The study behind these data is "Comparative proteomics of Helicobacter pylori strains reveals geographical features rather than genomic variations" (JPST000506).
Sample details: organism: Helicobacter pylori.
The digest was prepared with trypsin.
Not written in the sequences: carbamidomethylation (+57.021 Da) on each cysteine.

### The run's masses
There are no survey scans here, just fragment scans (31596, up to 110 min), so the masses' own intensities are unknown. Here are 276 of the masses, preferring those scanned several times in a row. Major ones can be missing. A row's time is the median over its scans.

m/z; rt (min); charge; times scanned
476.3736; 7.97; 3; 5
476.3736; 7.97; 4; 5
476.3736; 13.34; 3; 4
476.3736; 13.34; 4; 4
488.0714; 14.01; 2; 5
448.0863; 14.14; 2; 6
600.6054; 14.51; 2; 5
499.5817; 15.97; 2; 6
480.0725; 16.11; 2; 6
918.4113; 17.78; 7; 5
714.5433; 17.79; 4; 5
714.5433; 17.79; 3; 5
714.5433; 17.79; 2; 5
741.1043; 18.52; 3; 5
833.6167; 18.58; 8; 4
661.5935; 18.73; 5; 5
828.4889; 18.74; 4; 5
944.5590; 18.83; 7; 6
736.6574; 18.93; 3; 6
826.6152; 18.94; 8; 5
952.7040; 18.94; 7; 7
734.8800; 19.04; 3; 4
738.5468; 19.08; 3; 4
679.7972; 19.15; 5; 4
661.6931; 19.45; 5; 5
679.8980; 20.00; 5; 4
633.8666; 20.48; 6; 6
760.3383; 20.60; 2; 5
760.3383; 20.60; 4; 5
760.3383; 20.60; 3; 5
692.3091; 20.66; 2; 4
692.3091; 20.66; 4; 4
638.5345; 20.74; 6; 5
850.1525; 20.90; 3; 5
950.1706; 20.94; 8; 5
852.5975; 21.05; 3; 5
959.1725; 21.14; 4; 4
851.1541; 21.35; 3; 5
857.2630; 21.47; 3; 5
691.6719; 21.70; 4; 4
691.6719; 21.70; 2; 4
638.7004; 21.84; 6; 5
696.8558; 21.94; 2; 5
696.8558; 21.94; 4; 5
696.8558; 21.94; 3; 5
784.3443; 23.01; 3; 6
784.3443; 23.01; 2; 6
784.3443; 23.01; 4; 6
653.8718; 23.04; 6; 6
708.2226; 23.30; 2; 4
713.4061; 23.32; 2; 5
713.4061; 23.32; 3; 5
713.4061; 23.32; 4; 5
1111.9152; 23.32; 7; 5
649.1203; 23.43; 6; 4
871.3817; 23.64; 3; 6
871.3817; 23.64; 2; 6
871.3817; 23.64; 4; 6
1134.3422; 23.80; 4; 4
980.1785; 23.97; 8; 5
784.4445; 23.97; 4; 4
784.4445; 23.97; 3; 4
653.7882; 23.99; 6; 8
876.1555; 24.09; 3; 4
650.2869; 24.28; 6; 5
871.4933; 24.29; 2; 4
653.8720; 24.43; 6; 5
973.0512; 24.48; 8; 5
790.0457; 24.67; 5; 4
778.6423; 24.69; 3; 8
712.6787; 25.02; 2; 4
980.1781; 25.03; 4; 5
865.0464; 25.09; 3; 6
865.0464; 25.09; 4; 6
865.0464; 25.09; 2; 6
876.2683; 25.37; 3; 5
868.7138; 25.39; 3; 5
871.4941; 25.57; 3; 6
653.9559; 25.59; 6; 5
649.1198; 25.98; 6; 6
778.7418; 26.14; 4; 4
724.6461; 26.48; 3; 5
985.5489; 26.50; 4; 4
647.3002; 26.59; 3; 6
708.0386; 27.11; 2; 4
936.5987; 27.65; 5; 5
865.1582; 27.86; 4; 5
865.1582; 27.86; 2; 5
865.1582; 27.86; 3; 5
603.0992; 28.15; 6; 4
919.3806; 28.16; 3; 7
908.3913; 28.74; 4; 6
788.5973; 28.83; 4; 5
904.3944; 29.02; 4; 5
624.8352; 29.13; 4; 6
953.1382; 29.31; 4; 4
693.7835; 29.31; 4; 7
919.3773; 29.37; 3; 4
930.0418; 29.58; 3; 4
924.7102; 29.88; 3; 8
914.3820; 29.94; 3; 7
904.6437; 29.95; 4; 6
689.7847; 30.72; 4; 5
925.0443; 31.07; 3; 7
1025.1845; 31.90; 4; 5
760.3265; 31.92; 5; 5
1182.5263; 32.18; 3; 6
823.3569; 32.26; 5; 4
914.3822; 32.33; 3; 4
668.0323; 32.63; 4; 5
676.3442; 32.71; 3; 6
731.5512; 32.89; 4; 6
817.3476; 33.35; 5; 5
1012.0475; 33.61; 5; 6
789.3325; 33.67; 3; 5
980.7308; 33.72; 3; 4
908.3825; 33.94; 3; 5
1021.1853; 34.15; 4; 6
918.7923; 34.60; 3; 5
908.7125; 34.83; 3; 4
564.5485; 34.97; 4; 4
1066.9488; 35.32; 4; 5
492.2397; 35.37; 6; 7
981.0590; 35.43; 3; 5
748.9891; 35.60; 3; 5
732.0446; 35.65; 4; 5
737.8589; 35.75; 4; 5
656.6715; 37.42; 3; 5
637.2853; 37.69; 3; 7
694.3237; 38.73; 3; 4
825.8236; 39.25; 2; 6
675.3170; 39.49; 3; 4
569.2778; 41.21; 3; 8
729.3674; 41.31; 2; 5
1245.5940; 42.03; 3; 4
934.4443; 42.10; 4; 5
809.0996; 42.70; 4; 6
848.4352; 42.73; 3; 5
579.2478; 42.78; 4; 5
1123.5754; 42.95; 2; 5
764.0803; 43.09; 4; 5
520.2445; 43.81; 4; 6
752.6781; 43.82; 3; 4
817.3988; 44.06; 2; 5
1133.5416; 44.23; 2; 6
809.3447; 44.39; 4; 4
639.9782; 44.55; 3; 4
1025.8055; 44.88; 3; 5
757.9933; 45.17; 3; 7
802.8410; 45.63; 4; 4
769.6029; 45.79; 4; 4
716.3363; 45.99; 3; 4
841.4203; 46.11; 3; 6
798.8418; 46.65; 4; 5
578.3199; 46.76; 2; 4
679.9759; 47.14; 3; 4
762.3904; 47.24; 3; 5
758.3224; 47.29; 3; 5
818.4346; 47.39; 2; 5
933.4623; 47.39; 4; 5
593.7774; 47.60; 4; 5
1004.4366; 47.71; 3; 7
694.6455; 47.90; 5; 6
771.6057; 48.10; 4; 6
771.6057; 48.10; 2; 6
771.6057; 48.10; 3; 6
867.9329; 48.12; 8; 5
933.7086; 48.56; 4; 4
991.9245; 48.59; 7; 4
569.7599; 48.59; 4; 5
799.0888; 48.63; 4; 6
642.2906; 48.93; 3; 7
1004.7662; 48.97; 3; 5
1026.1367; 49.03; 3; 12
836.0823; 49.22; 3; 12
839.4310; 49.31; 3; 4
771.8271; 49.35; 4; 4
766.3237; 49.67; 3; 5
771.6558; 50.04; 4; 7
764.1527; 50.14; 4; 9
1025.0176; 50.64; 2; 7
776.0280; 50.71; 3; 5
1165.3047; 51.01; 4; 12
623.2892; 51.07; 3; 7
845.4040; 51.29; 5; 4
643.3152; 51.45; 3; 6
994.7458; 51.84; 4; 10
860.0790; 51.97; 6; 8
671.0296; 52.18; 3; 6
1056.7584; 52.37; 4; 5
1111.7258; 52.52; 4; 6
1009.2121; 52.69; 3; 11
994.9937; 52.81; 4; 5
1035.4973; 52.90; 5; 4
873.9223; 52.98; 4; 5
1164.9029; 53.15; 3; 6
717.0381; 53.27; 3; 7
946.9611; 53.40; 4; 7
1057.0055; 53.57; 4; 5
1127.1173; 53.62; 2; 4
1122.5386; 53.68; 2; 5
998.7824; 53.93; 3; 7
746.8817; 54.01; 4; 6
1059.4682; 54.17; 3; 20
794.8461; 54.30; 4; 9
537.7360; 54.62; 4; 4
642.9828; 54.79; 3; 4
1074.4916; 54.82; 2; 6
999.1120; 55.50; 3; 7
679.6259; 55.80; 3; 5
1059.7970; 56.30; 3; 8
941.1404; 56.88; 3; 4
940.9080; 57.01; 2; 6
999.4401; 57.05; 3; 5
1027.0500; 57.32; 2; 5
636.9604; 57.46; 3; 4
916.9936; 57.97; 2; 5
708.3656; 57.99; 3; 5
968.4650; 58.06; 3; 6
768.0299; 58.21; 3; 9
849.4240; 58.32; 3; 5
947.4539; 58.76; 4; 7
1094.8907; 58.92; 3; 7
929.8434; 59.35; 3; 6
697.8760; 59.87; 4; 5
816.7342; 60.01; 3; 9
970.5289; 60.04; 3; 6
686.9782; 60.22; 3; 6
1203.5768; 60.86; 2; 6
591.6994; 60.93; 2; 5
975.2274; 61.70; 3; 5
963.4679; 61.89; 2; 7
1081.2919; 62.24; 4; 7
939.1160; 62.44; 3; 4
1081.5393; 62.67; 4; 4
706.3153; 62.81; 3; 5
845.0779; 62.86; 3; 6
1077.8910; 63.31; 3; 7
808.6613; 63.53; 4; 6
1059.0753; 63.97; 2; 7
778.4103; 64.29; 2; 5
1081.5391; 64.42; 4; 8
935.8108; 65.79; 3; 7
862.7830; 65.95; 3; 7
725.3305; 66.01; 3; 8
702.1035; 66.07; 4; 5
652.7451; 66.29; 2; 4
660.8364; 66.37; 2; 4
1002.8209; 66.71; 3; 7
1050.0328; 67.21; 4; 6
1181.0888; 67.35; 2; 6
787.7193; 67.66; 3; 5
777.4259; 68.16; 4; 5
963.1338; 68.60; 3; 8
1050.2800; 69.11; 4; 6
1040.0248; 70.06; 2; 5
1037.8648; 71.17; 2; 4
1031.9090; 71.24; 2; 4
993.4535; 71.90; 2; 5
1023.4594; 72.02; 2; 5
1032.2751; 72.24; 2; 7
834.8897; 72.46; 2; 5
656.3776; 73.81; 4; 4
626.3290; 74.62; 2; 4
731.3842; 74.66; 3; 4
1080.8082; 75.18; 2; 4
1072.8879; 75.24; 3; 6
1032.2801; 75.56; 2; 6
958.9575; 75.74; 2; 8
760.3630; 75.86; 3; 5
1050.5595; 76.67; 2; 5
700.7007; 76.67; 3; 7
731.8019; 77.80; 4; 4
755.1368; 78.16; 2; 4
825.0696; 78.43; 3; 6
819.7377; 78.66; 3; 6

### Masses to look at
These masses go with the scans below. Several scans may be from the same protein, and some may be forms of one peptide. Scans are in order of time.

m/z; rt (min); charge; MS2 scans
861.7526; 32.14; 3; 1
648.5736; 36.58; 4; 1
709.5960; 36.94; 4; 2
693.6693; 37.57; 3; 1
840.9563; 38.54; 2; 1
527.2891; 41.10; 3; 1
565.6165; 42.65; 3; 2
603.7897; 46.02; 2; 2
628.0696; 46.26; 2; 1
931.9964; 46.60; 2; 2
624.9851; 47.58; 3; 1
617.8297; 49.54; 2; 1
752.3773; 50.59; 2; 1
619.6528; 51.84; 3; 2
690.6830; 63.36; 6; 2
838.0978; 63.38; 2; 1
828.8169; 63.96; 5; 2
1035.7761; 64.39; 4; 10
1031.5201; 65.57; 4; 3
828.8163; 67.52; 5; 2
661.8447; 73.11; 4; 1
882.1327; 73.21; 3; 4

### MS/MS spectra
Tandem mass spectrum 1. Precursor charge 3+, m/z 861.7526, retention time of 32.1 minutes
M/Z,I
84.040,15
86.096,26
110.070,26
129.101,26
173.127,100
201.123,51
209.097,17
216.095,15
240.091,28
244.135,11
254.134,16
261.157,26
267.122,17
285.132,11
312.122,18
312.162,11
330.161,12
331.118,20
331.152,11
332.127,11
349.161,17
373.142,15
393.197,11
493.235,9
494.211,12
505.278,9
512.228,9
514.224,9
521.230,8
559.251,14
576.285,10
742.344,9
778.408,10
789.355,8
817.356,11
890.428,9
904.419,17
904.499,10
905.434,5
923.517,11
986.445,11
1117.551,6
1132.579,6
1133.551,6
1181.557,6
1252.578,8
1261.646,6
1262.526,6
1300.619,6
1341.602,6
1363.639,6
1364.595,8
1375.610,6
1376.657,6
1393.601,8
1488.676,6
Leading candidate: SLETNTTPNHLNEEVSNEEALNK
Probability correct: 0.90
Next best: -
Peak identities:
mz,ion
261.157,y(2)
904.419,y(8)
1132.579,y(10)
1375.610,y(12)
1488.676,y(13)
201.123,b(2)
330.161,b(3)
129.101,y(1)-H2O
244.135,y(2)-NH3
986.445,y(9)-NH3
493.235,y(9)-H2O++
312.162,b(3)-H2O
173.127,a(2)
216.095,internal TN
331.118,internal SNE
349.161,internal PNH
576.285,internal PNHLN
86.096,L/I immonium
110.070,H immonium
905.434,y(8) 13C

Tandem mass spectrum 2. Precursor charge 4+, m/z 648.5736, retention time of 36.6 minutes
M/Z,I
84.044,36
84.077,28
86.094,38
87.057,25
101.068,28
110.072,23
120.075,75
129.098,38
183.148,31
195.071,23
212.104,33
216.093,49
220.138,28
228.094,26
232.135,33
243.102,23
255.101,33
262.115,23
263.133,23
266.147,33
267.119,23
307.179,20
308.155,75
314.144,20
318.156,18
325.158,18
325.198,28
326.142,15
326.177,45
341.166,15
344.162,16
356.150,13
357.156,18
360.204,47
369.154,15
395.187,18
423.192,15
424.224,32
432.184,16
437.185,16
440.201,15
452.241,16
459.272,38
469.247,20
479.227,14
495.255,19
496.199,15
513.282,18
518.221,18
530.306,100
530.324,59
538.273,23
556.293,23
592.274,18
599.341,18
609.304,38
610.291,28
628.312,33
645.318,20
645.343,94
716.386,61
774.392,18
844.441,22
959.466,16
Leading candidate: NPISGSAFNSATGSQLTNQAN(deam)AVQGR
Probability correct: 0.90
Next best: -
Peak identities:
mz,ion
232.135,y(2)
360.204,y(3)
459.272,y(4)
530.306,y(5)
645.343,y(6)
716.386,y(7)
844.441,y(8)
212.104,b(2)
325.198,b(3)
469.247,b(5)
556.293,b(6)
774.392,b(8)
513.282,y(5)-NH3
628.312,y(6)-NH3
195.071,b(2)-NH3
307.179,b(3)-H2O
308.155,b(3)-NH3
395.187,b(4)-NH3
538.273,b(6)-H2O
609.304,b(7)-H2O
610.291,b(7)-NH3
87.057,a(1)
344.162,internal TNQ
84.044,Q-NH3 immonium
86.094,L/I immonium

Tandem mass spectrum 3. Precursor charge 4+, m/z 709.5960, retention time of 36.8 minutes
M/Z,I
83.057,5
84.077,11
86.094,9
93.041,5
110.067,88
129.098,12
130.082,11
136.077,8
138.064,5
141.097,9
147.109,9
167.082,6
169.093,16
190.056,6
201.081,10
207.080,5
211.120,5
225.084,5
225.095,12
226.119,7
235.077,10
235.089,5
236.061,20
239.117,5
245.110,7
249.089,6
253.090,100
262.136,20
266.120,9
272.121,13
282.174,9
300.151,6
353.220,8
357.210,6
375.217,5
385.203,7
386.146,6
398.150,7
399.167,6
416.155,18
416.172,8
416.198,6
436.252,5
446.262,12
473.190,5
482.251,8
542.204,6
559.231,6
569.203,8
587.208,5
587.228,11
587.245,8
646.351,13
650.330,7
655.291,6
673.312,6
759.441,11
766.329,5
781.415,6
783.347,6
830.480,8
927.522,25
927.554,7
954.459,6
Leading candidate: DHYGNPSSLHQFGTETHPAIAEALDK
Probability correct: 0.99
Next best: -
Peak identities:
mz,ion
147.109,y(1)
262.136,y(2)
375.217,y(3)
446.262,y(4)
646.351,y(6)
759.441,y(7)
830.480,y(8)
927.522,y(9)
253.090,b(2)
416.155,b(3)
473.190,b(4)
587.228,b(5)
386.146,b(7)++
130.082,y(1)-NH3
245.110,y(2)-NH3
357.210,y(3)-H2O
235.077,b(2)-H2O
398.150,b(3)-H2O
569.203,b(5)-H2O
225.095,a(2)
559.231,a(5)
211.120,internal TH-CO
239.117,internal TH
272.121,internal PSS
300.151,internal ALD
353.220,internal PAIA
385.203,internal PSSL
650.330,internal PSSLHQ
86.094,L/I immonium
136.077,Y immonium

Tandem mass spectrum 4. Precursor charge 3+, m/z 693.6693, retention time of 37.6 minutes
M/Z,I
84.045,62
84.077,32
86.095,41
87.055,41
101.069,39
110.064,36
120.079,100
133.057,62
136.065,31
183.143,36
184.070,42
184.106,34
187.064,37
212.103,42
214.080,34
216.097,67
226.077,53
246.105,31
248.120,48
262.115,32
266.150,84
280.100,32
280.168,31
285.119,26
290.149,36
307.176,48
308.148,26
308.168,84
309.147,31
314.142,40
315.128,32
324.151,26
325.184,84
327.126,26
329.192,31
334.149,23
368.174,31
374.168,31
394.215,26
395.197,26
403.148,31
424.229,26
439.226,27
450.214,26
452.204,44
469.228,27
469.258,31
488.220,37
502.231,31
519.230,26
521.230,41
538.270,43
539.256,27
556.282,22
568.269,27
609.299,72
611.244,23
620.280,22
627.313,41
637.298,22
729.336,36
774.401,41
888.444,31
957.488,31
Against scan 2, the neutral mass is about 512.28 Da lighter. Shared peaks include scan 2's b(2), b(6) and b(8).
Leading candidate: NPISGSAFNSATGSQLTNQAN
Probability correct: 0.90
Next best: -
Peak identities:
mz,ion
133.057,y(1)
212.103,b(2)
325.184,b(3)
469.228,b(5)
556.282,b(6)
627.313,b(7)
774.401,b(8)
888.444,b(9)
187.064,y(2)-NH3
314.142,y(3)-H2O
315.128,y(3)-NH3
307.176,b(3)-H2O
308.168,b(3)-NH3
394.215,b(4)-H2O
395.197,b(4)-NH3
452.204,b(5)-NH3
538.270,b(6)-H2O
539.256,b(6)-NH3
609.299,b(7)-H2O
87.055,a(1)
184.106,a(2)
216.097,internal SQ
246.105,internal TGS
262.115,internal FN
374.168,internal NSAT
84.045,Q-NH3 immonium
86.095,L/I immonium
101.069,Q immonium
120.079,F immonium

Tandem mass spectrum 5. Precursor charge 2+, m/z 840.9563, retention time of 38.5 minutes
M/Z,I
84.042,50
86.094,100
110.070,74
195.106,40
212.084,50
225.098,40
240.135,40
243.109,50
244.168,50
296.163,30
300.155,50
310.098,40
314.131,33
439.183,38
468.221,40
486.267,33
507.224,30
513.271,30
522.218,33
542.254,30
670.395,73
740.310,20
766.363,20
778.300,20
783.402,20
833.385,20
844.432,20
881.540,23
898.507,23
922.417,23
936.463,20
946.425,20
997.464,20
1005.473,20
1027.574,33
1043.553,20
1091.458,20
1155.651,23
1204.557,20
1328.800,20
Leading candidate: IGLNQQEIDAIQNPK
Probability correct: 0.90
Next best: -
Peak identities:
mz,ion
244.168,y(2)
486.267,y(4)
670.395,y(6)
898.507,y(8)
1027.574,y(9)
783.402,b(7)
766.363,b(7)-NH3
300.155,internal IDA
86.094,L/I immonium

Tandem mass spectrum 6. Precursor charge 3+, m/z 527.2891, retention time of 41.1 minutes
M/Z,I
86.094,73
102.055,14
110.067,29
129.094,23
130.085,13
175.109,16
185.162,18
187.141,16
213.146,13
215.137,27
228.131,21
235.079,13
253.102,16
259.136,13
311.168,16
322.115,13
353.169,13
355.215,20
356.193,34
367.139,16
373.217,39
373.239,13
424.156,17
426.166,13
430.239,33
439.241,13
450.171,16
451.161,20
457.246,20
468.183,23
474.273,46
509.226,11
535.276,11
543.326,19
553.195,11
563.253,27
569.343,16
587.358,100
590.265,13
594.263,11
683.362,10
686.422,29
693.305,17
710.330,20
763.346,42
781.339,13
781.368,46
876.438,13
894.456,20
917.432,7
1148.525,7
Leading candidate: N(deam)NHTIEALVITPTR
Probability correct: 0.65
Next best: NN(deam)HTIEALVITPTR [0.30]
Peak identities, taking the likeliest candidate:
mz,ion
373.217,y(3)
474.273,y(4)
587.358,y(5)
686.422,y(6)
367.139,b(3)
468.183,b(4)
710.330,b(6)
781.339,b(7)
894.456,b(8)
259.136,y(2)-NH3
355.215,y(3)-H2O
356.193,y(3)-NH3
457.246,y(4)-NH3
569.343,y(5)-H2O
450.171,b(4)-H2O
451.161,b(4)-NH3
563.253,b(5)-H2O
693.305,b(6)-NH3
763.346,b(7)-H2O
876.438,b(8)-H2O
215.137,internal TI
86.094,L/I immonium
102.055,E immonium

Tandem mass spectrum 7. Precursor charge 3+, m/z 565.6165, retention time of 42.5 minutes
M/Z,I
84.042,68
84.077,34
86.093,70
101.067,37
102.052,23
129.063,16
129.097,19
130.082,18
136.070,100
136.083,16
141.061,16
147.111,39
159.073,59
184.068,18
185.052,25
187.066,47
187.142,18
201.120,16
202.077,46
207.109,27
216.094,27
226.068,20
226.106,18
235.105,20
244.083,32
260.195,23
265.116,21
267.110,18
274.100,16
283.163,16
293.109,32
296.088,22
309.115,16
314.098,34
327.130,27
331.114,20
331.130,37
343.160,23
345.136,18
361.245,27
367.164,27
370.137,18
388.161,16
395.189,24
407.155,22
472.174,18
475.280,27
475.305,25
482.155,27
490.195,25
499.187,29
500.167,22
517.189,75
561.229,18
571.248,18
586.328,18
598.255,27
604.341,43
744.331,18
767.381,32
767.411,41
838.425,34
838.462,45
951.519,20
Leading candidate: DASNEVQLAYENTLK
Probability correct: 0.50
Next best: DASNEVQLAYENTIK [0.50]
Peak identities, taking the likeliest candidate:
mz,ion
147.111,y(1)
260.195,y(2)
361.245,y(3)
475.280,y(4)
604.341,y(5)
767.381,y(6)
838.425,y(7)
951.519,y(8)
187.066,b(2)
274.100,b(3)
388.161,b(4)
517.189,b(5)
744.331,b(7)
130.082,y(1)-NH3
586.328,y(5)-H2O
370.137,b(4)-H2O
499.187,b(5)-H2O
500.167,b(5)-NH3
598.255,b(6)-H2O
159.073,a(2)
327.130,internal ENT-H2O
343.160,internal NEV
345.136,internal ENT
407.155,internal YEN
84.042,E-H2O immonium
86.093,L/I immonium
102.052,E immonium

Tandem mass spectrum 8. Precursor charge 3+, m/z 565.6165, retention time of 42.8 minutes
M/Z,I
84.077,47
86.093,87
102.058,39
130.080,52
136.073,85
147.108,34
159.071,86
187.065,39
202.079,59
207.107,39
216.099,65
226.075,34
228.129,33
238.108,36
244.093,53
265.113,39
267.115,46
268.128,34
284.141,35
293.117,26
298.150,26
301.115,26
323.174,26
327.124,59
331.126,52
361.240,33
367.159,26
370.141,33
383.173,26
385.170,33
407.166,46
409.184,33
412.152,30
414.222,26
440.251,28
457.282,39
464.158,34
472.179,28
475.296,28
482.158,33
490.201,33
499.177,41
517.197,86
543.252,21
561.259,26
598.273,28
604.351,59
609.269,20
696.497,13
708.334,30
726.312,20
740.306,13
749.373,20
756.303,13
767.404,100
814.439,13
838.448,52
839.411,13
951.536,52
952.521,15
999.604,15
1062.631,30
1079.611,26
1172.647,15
Leading candidate: DASNEVQLAYENTLK
Probability correct: 0.50
Next best: DASNEVQLAYENTIK [0.50]
Peak identities, taking the likeliest candidate:
mz,ion
147.108,y(1)
361.240,y(3)
475.296,y(4)
604.351,y(5)
767.404,y(6)
838.448,y(7)
951.536,y(8)
1079.611,y(9)
187.065,b(2)
517.197,b(5)
457.282,y(4)-H2O
749.373,y(6)-H2O
370.141,b(4)-H2O
499.177,b(5)-H2O
598.273,b(6)-H2O
726.312,b(7)-H2O
839.411,b(8)-H2O
159.071,a(2)
331.126,internal SNE
407.166,internal YEN
102.058,E immonium

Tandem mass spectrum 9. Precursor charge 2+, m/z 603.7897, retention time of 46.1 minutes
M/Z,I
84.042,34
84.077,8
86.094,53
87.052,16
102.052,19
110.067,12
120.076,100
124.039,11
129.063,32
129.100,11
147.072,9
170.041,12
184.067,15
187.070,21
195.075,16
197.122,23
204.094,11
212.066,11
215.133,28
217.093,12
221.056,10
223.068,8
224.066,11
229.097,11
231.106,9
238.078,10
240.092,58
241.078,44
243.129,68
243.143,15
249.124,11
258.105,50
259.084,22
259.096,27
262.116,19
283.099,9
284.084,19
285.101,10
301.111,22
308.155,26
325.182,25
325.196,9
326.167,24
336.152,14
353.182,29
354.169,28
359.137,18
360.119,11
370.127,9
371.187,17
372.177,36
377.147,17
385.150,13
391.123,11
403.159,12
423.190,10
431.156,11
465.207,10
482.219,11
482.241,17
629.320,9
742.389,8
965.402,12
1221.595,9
Leading candidate: EQIEEIFNNA
Probability correct: 0.90
Next best: -
Peak identities:
mz,ion
204.094,y(2)
465.207,y(4)
258.105,b(2)
371.187,b(3)
187.070,y(2)-NH3
301.111,y(3)-NH3
240.092,b(2)-H2O
241.078,b(2)-NH3
353.182,b(3)-H2O
482.219,b(4)-H2O
102.052,a(1)
372.177,internal IEE
84.042,E-H2O immonium
86.094,L/I immonium
87.052,N immonium
120.076,F immonium

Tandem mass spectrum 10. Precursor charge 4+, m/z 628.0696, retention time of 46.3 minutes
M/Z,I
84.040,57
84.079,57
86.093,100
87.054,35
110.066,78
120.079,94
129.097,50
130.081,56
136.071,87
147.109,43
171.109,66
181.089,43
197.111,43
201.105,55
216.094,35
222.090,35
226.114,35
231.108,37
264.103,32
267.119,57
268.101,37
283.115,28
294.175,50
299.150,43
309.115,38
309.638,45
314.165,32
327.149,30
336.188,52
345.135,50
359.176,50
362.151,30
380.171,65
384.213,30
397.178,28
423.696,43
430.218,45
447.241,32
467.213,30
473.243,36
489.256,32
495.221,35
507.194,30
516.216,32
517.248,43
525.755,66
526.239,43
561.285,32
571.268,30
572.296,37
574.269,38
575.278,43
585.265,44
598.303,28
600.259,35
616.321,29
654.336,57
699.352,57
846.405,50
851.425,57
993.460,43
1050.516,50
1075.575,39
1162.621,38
Leading candidate: HNQHTVEFGVVVPTIYNTYYK
Probability correct: 0.99
Next best: -
Peak identities:
mz,ion
147.109,y(1)
473.243,y(3)
574.269,y(4)
851.425,y(6)
1162.621,y(9)
380.171,b(3)
309.638,b(5)++
359.176,b(6)++
846.405,b(7)
423.696,b(7)++
993.460,b(8)
1050.516,b(9)
525.755,b(9)++
575.278,b(10)++
130.081,y(1)-NH3
362.151,b(3)-H2O
600.259,b(5)-H2O
699.352,b(6)-H2O
517.248,b(9)-NH3++
616.321,b(11)-NH3++
84.079,K-NH3 immonium
87.054,N immonium
120.079,F immonium

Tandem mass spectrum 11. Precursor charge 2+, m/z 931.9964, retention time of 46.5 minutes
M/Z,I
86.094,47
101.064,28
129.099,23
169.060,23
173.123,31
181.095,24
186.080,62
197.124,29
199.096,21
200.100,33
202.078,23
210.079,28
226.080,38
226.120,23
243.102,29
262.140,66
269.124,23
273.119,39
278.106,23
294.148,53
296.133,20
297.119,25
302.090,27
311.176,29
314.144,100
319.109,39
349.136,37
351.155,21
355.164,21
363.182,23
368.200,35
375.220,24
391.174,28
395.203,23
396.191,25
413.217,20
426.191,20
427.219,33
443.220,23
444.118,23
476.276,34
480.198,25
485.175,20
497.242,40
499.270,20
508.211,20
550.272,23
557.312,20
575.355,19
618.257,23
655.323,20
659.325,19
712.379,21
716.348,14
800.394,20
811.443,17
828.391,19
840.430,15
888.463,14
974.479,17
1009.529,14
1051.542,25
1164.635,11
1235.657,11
Leading candidate: ANQLSNALYNAQVTLDK
Probability correct: 0.99
Next best: -
Peak identities:
mz,ion
262.140,y(2)
375.220,y(3)
476.276,y(4)
575.355,y(5)
888.463,y(8)
1051.542,y(9)
1164.635,y(10)
1235.657,y(11)
186.080,b(2)
314.144,b(3)
427.219,b(4)
129.099,y(1)-H2O
557.312,y(5)-H2O
169.060,b(2)-NH3
296.133,b(3)-H2O
297.119,b(3)-NH3
497.242,b(5)-NH3
273.119,internal SNA
413.217,internal NAQV
443.220,internal NQLS
86.094,L/I immonium

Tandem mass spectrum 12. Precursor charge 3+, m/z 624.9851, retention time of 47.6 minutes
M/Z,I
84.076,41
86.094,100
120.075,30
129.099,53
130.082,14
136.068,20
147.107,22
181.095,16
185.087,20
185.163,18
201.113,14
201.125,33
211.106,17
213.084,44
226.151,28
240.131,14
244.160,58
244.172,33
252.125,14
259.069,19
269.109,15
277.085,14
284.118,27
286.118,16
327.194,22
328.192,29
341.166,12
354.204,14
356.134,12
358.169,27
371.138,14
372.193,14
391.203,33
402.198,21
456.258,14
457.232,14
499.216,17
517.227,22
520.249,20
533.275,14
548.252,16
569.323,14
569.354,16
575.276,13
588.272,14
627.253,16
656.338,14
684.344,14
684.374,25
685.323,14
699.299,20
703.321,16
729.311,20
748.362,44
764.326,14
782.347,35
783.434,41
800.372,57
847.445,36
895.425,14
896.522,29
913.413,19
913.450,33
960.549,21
Leading candidate: N(deam)GDKTPDAILVDIEM(ox)PK
Probability correct: 0.98
Next best: -
Peak identities:
mz,ion
244.160,y(2)
391.203,y(3)
520.249,y(4)
748.362,y(6)
847.445,y(7)
960.549,y(8)
517.227,b(5)
729.311,b(7)
800.372,b(8)
913.413,b(9)
457.232,b(9)++
130.082,y(1)-NH3
783.434,y(7)-CH4SO
896.522,y(8)-CH4SO
499.216,b(5)-H2O
782.347,b(8)-H2O
895.425,b(9)-H2O
328.192,internal LVD
358.169,internal DIE
402.198,internal GDKT
86.094,L/I immonium

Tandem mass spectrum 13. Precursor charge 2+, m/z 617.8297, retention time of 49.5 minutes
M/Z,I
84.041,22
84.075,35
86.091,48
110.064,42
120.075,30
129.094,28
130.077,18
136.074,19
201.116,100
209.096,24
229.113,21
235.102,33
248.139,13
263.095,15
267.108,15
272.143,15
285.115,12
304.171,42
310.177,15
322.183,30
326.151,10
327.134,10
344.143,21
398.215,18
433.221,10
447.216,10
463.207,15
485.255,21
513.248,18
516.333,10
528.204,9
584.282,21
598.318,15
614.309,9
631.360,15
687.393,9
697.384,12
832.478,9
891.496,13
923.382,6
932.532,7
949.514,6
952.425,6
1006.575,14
Leading candidate: DIDFIHALYK
Probability correct: 0.90
Next best: -
Peak identities:
mz,ion
310.177,y(2)
631.360,y(5)
891.496,y(7)
1006.575,y(8)
229.113,b(2)
344.143,b(3)
614.309,y(5)-NH3
201.116,a(2)
322.183,internal IHA
398.215,internal FIH
485.255,internal HALY
513.248,internal DFIH
136.074,Y immonium

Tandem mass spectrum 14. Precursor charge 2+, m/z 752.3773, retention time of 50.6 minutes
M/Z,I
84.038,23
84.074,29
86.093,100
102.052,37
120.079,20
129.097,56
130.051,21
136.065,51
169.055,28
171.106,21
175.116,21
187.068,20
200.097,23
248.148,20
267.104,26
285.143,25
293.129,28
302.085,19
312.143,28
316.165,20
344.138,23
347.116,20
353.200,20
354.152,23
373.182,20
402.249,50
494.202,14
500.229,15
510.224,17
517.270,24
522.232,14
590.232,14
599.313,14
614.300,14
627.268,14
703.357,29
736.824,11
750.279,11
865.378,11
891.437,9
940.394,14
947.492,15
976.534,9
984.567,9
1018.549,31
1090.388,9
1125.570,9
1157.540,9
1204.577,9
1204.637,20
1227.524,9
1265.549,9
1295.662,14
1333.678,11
Leading candidate: GIEGEAMLWDLNR
Probability correct: 0.99
Next best: -
Peak identities:
mz,ion
175.116,y(1)
402.249,y(3)
517.270,y(4)
703.357,y(5)
947.492,y(7)
1018.549,y(8)
1204.577,y(10)
1333.678,y(11)
500.229,y(4)-NH3

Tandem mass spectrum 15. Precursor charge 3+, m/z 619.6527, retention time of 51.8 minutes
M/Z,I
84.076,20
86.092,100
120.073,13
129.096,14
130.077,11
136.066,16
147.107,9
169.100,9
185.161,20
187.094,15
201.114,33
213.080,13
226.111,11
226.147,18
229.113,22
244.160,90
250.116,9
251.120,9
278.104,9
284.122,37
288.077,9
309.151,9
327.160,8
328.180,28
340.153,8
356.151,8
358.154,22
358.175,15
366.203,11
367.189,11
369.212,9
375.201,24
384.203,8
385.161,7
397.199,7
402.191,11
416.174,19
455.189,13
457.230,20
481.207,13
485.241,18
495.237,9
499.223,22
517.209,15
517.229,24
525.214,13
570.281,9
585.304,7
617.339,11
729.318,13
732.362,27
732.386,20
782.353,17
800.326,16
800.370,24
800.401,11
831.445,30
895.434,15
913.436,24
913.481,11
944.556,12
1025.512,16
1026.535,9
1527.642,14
Compared with scan 12, this peptide measures about 16.00 Da lighter. Recurring here: scan 12's b(5), b(7), b(9)++ and y(2). Shifted by that mass: that scan's y(3) to 375.201, y(6) to 732.362, y(7) to 831.445, y(8) to 944.556.
Leading candidate: N(deam)GDKTPDAILVDIEMPK
Probability correct: 0.98
Next best: -
Peak identities:
mz,ion
244.160,y(2)
375.201,y(3)
617.339,y(5)
732.362,y(6)
831.445,y(7)
944.556,y(8)
288.077,b(3)
416.174,b(4)
517.229,b(5)
729.318,b(7)
800.326,b(8)
913.436,b(9)
457.230,b(9)++
1026.535,b(10)
358.175,y(3)-NH3
499.223,b(5)-H2O
250.116,b(5)-H2O++
356.151,b(7)-H2O++
782.353,b(8)-H2O
895.434,b(9)-H2O
284.122,internal PDA

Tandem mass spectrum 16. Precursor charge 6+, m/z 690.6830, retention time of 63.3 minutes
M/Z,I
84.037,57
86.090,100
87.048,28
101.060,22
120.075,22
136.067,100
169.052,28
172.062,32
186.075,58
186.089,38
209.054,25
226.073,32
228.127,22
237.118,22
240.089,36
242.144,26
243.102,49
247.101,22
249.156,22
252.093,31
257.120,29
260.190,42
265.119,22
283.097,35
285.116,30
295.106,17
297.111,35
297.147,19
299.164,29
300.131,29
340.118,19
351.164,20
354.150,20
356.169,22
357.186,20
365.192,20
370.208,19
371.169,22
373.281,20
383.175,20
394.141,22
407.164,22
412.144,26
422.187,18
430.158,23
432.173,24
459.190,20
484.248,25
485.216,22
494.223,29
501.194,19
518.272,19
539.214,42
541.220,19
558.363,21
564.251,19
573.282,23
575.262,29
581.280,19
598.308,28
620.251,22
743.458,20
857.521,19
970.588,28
Leading candidate: NGASGTSDATGQNGQTYSQSAIQYLQGQQNILNNAANLLK
Probability correct: 0.60
Next best: -
Peak identities:
mz,ion
260.190,y(2)
373.281,y(3)
558.363,y(5)
743.458,y(7)
970.588,y(9)
243.102,b(3)
575.262,b(7)
226.073,b(3)-NH3

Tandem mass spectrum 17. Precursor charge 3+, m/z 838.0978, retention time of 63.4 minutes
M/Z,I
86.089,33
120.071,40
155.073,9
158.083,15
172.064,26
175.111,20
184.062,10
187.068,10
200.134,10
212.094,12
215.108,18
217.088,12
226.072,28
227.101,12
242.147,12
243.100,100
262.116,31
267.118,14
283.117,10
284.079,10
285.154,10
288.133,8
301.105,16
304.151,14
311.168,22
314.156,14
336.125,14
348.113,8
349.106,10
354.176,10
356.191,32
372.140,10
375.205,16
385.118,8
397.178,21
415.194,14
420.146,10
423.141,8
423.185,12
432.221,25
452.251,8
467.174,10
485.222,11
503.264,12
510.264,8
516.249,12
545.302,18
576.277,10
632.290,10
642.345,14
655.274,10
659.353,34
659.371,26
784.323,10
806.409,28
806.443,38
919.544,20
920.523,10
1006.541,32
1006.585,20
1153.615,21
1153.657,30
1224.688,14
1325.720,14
Leading candidate: NGALISMENGEATAFSLFNIQER
Probability correct: 0.90
Next best: -
Peak identities:
mz,ion
304.151,y(2)
432.221,y(3)
545.302,y(4)
659.353,y(5)
806.409,y(6)
1006.541,y(8)
1153.615,y(9)
1325.720,y(11)
243.100,b(3)
356.191,b(4)
415.194,y(3)-NH3
642.345,y(5)-NH3
452.251,b(5)-NH3
215.108,a(3)
242.147,internal GAL
375.205,internal LFN
503.264,internal FNIQ

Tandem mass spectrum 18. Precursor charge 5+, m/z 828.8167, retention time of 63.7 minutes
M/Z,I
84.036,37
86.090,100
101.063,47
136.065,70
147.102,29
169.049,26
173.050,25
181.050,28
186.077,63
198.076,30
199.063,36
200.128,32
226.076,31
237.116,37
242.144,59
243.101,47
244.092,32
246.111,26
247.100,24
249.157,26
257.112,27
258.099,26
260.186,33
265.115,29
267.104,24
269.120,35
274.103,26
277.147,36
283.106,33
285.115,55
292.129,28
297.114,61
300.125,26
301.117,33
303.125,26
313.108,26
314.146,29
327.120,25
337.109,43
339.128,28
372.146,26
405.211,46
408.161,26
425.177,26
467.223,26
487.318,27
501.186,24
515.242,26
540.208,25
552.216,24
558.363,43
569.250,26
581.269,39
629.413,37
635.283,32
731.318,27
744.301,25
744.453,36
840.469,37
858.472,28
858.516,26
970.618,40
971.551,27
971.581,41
Leading candidate: NGASGTSDATGQNGQTYSQSAIQYLQGQQNILNN(deam)AANLLK
Probability correct: 0.50
Next best: NGASGTSDATGQNGQTYSQSAIQYLQGQQNILN(deam)NAANLLK [0.05]
Peak identities, taking the likeliest candidate:
mz,ion
487.318,y(4)
558.363,y(5)
629.413,y(6)
744.453,y(7)
858.472,y(8)
971.551,y(9)
243.101,b(3)
226.076,b(3)-NH3
313.108,b(4)-NH3
744.301,b(9)-NH3

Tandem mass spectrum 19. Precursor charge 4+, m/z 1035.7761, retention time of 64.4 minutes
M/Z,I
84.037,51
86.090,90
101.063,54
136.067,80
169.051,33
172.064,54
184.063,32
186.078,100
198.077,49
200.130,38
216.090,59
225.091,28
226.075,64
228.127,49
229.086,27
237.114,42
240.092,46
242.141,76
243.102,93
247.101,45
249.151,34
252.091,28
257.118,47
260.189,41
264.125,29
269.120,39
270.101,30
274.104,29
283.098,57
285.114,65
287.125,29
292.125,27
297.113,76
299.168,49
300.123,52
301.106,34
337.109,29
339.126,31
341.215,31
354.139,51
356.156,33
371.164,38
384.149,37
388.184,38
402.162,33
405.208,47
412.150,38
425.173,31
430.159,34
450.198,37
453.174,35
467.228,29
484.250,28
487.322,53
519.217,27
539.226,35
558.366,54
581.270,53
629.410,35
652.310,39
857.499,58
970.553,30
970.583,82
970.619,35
Leading candidate: NGSSGASGATGSDGQTYSTQAIQYLQRQQNILNNAANLLK
Probability correct: 0.55
Next best: -
Peak identities:
mz,ion
260.189,y(2)
487.322,y(4)
558.366,y(5)
629.410,y(6)
857.499,y(8)
970.583,y(9)

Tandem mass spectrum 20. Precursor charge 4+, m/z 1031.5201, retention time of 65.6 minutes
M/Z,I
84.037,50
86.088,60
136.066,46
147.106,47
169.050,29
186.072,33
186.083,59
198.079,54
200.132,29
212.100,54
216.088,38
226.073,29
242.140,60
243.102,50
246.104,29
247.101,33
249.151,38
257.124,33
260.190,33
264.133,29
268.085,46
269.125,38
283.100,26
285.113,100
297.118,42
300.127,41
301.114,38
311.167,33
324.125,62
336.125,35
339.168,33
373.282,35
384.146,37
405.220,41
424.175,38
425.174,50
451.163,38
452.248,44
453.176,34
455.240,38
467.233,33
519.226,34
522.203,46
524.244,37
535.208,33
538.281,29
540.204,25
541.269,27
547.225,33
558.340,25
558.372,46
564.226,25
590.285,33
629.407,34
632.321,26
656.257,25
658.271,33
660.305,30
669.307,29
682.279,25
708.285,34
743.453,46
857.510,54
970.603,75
Leading candidate: NGTSGASGATGQNGQTYSEQAIQYLQGQQNILNNAANLLK
Probability correct: 0.50
Next best: NGASGTSGATGQNGQTYSQQAIQYLQGQQNILNNAANLLK as its M+1 isotope [0.10]
Peak identities, taking the likeliest candidate:
mz,ion
260.190,y(2)
373.282,y(3)
558.372,y(5)
629.407,y(6)
743.453,y(7)
857.510,y(8)
970.603,y(9)

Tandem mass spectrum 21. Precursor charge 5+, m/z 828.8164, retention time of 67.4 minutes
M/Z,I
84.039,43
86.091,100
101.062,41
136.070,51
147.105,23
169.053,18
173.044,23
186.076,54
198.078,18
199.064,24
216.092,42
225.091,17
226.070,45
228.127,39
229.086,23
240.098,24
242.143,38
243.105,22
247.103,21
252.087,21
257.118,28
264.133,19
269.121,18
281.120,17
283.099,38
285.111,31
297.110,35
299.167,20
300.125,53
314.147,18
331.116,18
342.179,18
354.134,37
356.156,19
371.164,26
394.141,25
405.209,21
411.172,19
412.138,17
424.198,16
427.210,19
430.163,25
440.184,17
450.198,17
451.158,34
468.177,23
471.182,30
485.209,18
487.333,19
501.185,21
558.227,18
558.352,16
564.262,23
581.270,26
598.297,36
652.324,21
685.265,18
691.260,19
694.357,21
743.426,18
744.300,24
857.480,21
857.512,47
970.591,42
Leading candidate: NGSSGASGATGSDGQTYSTQAIQYLQRQQNILNNAANLLK
Probability correct: 0.30
Next best: NGASGTSDATGQNGQTYSQSAIQYLQGQQNILNNAANLLK as its M+1 isotope [0.30]
Peak identities, taking the likeliest candidate:
mz,ion
487.333,y(4)
558.352,y(5)
743.426,y(7)
857.480,y(8)
970.591,y(9)

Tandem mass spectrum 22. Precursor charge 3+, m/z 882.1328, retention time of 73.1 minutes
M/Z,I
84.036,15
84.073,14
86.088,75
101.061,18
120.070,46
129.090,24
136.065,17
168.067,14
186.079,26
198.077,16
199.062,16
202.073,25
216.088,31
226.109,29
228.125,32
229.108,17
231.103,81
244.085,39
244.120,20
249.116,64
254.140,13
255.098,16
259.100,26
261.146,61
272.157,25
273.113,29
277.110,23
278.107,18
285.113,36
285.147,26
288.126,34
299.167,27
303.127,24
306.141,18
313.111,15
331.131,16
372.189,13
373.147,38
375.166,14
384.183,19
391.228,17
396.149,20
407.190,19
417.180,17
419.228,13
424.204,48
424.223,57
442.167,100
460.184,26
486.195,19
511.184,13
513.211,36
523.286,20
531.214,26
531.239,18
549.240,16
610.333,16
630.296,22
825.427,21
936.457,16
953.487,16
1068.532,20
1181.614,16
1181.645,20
Leading candidate: EFNSAVFTGLVQGIIDQSQSVYNK
Probability correct: 0.90
Next best: -
Peak identities:
mz,ion
261.146,y(2)
424.223,y(3)
523.286,y(4)
610.333,y(5)
825.427,y(7)
953.487,y(8)
1068.532,y(9)
1181.614,y(10)
277.110,b(2)
549.240,b(5)
244.120,y(2)-NH3
407.190,y(3)-NH3
936.457,y(8)-NH3
259.100,b(2)-H2O
373.147,b(3)-H2O
460.184,b(4)-H2O
531.214,b(5)-H2O
630.296,b(6)-H2O
249.116,a(2)
331.131,internal DQS
372.189,internal NSAV

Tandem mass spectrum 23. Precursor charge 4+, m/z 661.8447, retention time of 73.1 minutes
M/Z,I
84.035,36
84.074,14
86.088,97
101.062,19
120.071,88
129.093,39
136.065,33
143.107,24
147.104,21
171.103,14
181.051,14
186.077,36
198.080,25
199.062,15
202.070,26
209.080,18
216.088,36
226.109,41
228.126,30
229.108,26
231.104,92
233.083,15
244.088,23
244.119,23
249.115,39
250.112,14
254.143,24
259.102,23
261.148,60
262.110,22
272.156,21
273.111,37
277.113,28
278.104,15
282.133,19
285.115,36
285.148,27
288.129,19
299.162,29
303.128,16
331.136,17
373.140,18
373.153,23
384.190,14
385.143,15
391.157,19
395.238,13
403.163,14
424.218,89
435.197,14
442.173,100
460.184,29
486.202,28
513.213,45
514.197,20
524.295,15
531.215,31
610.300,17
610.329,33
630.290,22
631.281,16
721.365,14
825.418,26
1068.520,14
The same neutral mass as scan 22, in a different charge state and at about the same time. Shared peaks include scan 22's b(2), y(2), y(3), y(5), y(7) and y(9).
Leading candidate: EFNSAVFTGLVQGIIDQSQSVYNK
Probability correct: 0.90
Next best: -
Peak identities:
mz,ion
261.148,y(2)
424.218,y(3)
610.329,y(5)
825.418,y(7)
1068.520,y(9)
277.113,b(2)
391.157,b(3)
721.365,y(6)-NH3
259.102,b(2)-H2O
373.153,b(3)-H2O
460.184,b(4)-H2O
531.215,b(5)-H2O
630.290,b(6)-H2O
631.281,b(6)-NH3
249.115,a(2)
272.156,internal TGL
285.115,internal SQS-H2O
303.128,internal SQS

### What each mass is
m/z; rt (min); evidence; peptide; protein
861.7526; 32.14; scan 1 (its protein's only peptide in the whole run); SLETNTTPNHLNEEVSNEEALNK; Sec-independent protein translocase protein TatB homolog (A0A2A6XEF6) (rests on one peptide)
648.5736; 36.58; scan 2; NPISGSAFNSATGSQLTNQAN(deam)AVQGR; alpA
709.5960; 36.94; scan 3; DHYGNPSSLHQFGTETHPAIAEALDK; iscS
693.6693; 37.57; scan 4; NPISGSAFNSATGSQLTNQAN; alpA
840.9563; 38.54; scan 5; IGLNQQEIDAIQNPK; rhpA
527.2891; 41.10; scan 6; N(deam)NHTIEALVITPTR (site uncertain); rhpA
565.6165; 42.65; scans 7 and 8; DASNEVQLAYENTLK (I or L uncertain); gatA
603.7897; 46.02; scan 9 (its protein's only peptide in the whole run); EQIEEIFNNA; HP_1042 (rests on one peptide)
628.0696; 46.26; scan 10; HNQHTVEFGVVVPTIYNTYYK; alpA
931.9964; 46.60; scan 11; ANQLSNALYNAQVTLDK; alpA
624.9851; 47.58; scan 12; N(deam)GDKTPDAILVDIEM(ox)PK; histidine kinase (A0A7K1P1L9)
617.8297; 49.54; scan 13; DIDFIHALYK; lpxA
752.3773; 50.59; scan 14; GIEGEAMLWDLNR; iscS
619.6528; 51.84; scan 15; N(deam)GDKTPDAILVDIEMPK; histidine kinase (A0A7K1P1L9)
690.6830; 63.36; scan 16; NGASGTSDATGQNGQTYSQSAIQYLQGQQNILNNAANLLK (uncertain); alpA, if the peptide is right
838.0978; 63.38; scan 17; NGALISMENGEATAFSLFNIQER; bipA
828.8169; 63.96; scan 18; NGASGTSDATGQNGQTYSQSAIQYLQGQQNILNN(deam)AANLLK (only a guess); alpA, if the peptide is right
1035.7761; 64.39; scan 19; NGSSGASGATGSDGQTYSTQAIQYLQRQQNILNNAANLLK (uncertain); a variant or close relative of alpA, if the peptide is right
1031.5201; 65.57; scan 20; NGTSGASGATGQNGQTYSEQAIQYLQGQQNILNNAANLLK (only a guess); a variant or close relative of alpA, if the peptide is right
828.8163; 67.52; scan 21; NGSSGASGATGSDGQTYSTQAIQYLQRQQNILNNAANLLK (only a guess); a variant or close relative of alpA, if the peptide is right
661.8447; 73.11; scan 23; EFNSAVFTGLVQGIIDQSQSVYNK; alpA
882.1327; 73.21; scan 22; EFNSAVFTGLVQGIIDQSQSVYNK; alpA

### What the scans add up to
- Scans 2, 4, 10, 11, 22 and 23: 5 peptides of Adhesin (alpA, A0PAQ8). These scans cover residues 252-275, 279-321 and 475-495 of its 517 residues. Scans 16, 18, 19, 20 and 21 may belong here too.
- Scans 3 and 14: 2 peptides of Cysteine desulfurase IscS (iscS, Q9ZML2). These scans cover residues 29-54 and 305-317 of its 387 residues.
- Scans 5 and 6: 2 peptides of DEAD-box ATP-dependent RNA helicase RhpA (rhpA, O25029). These scans cover residues 84-97 and 436-450 of its 492 residues.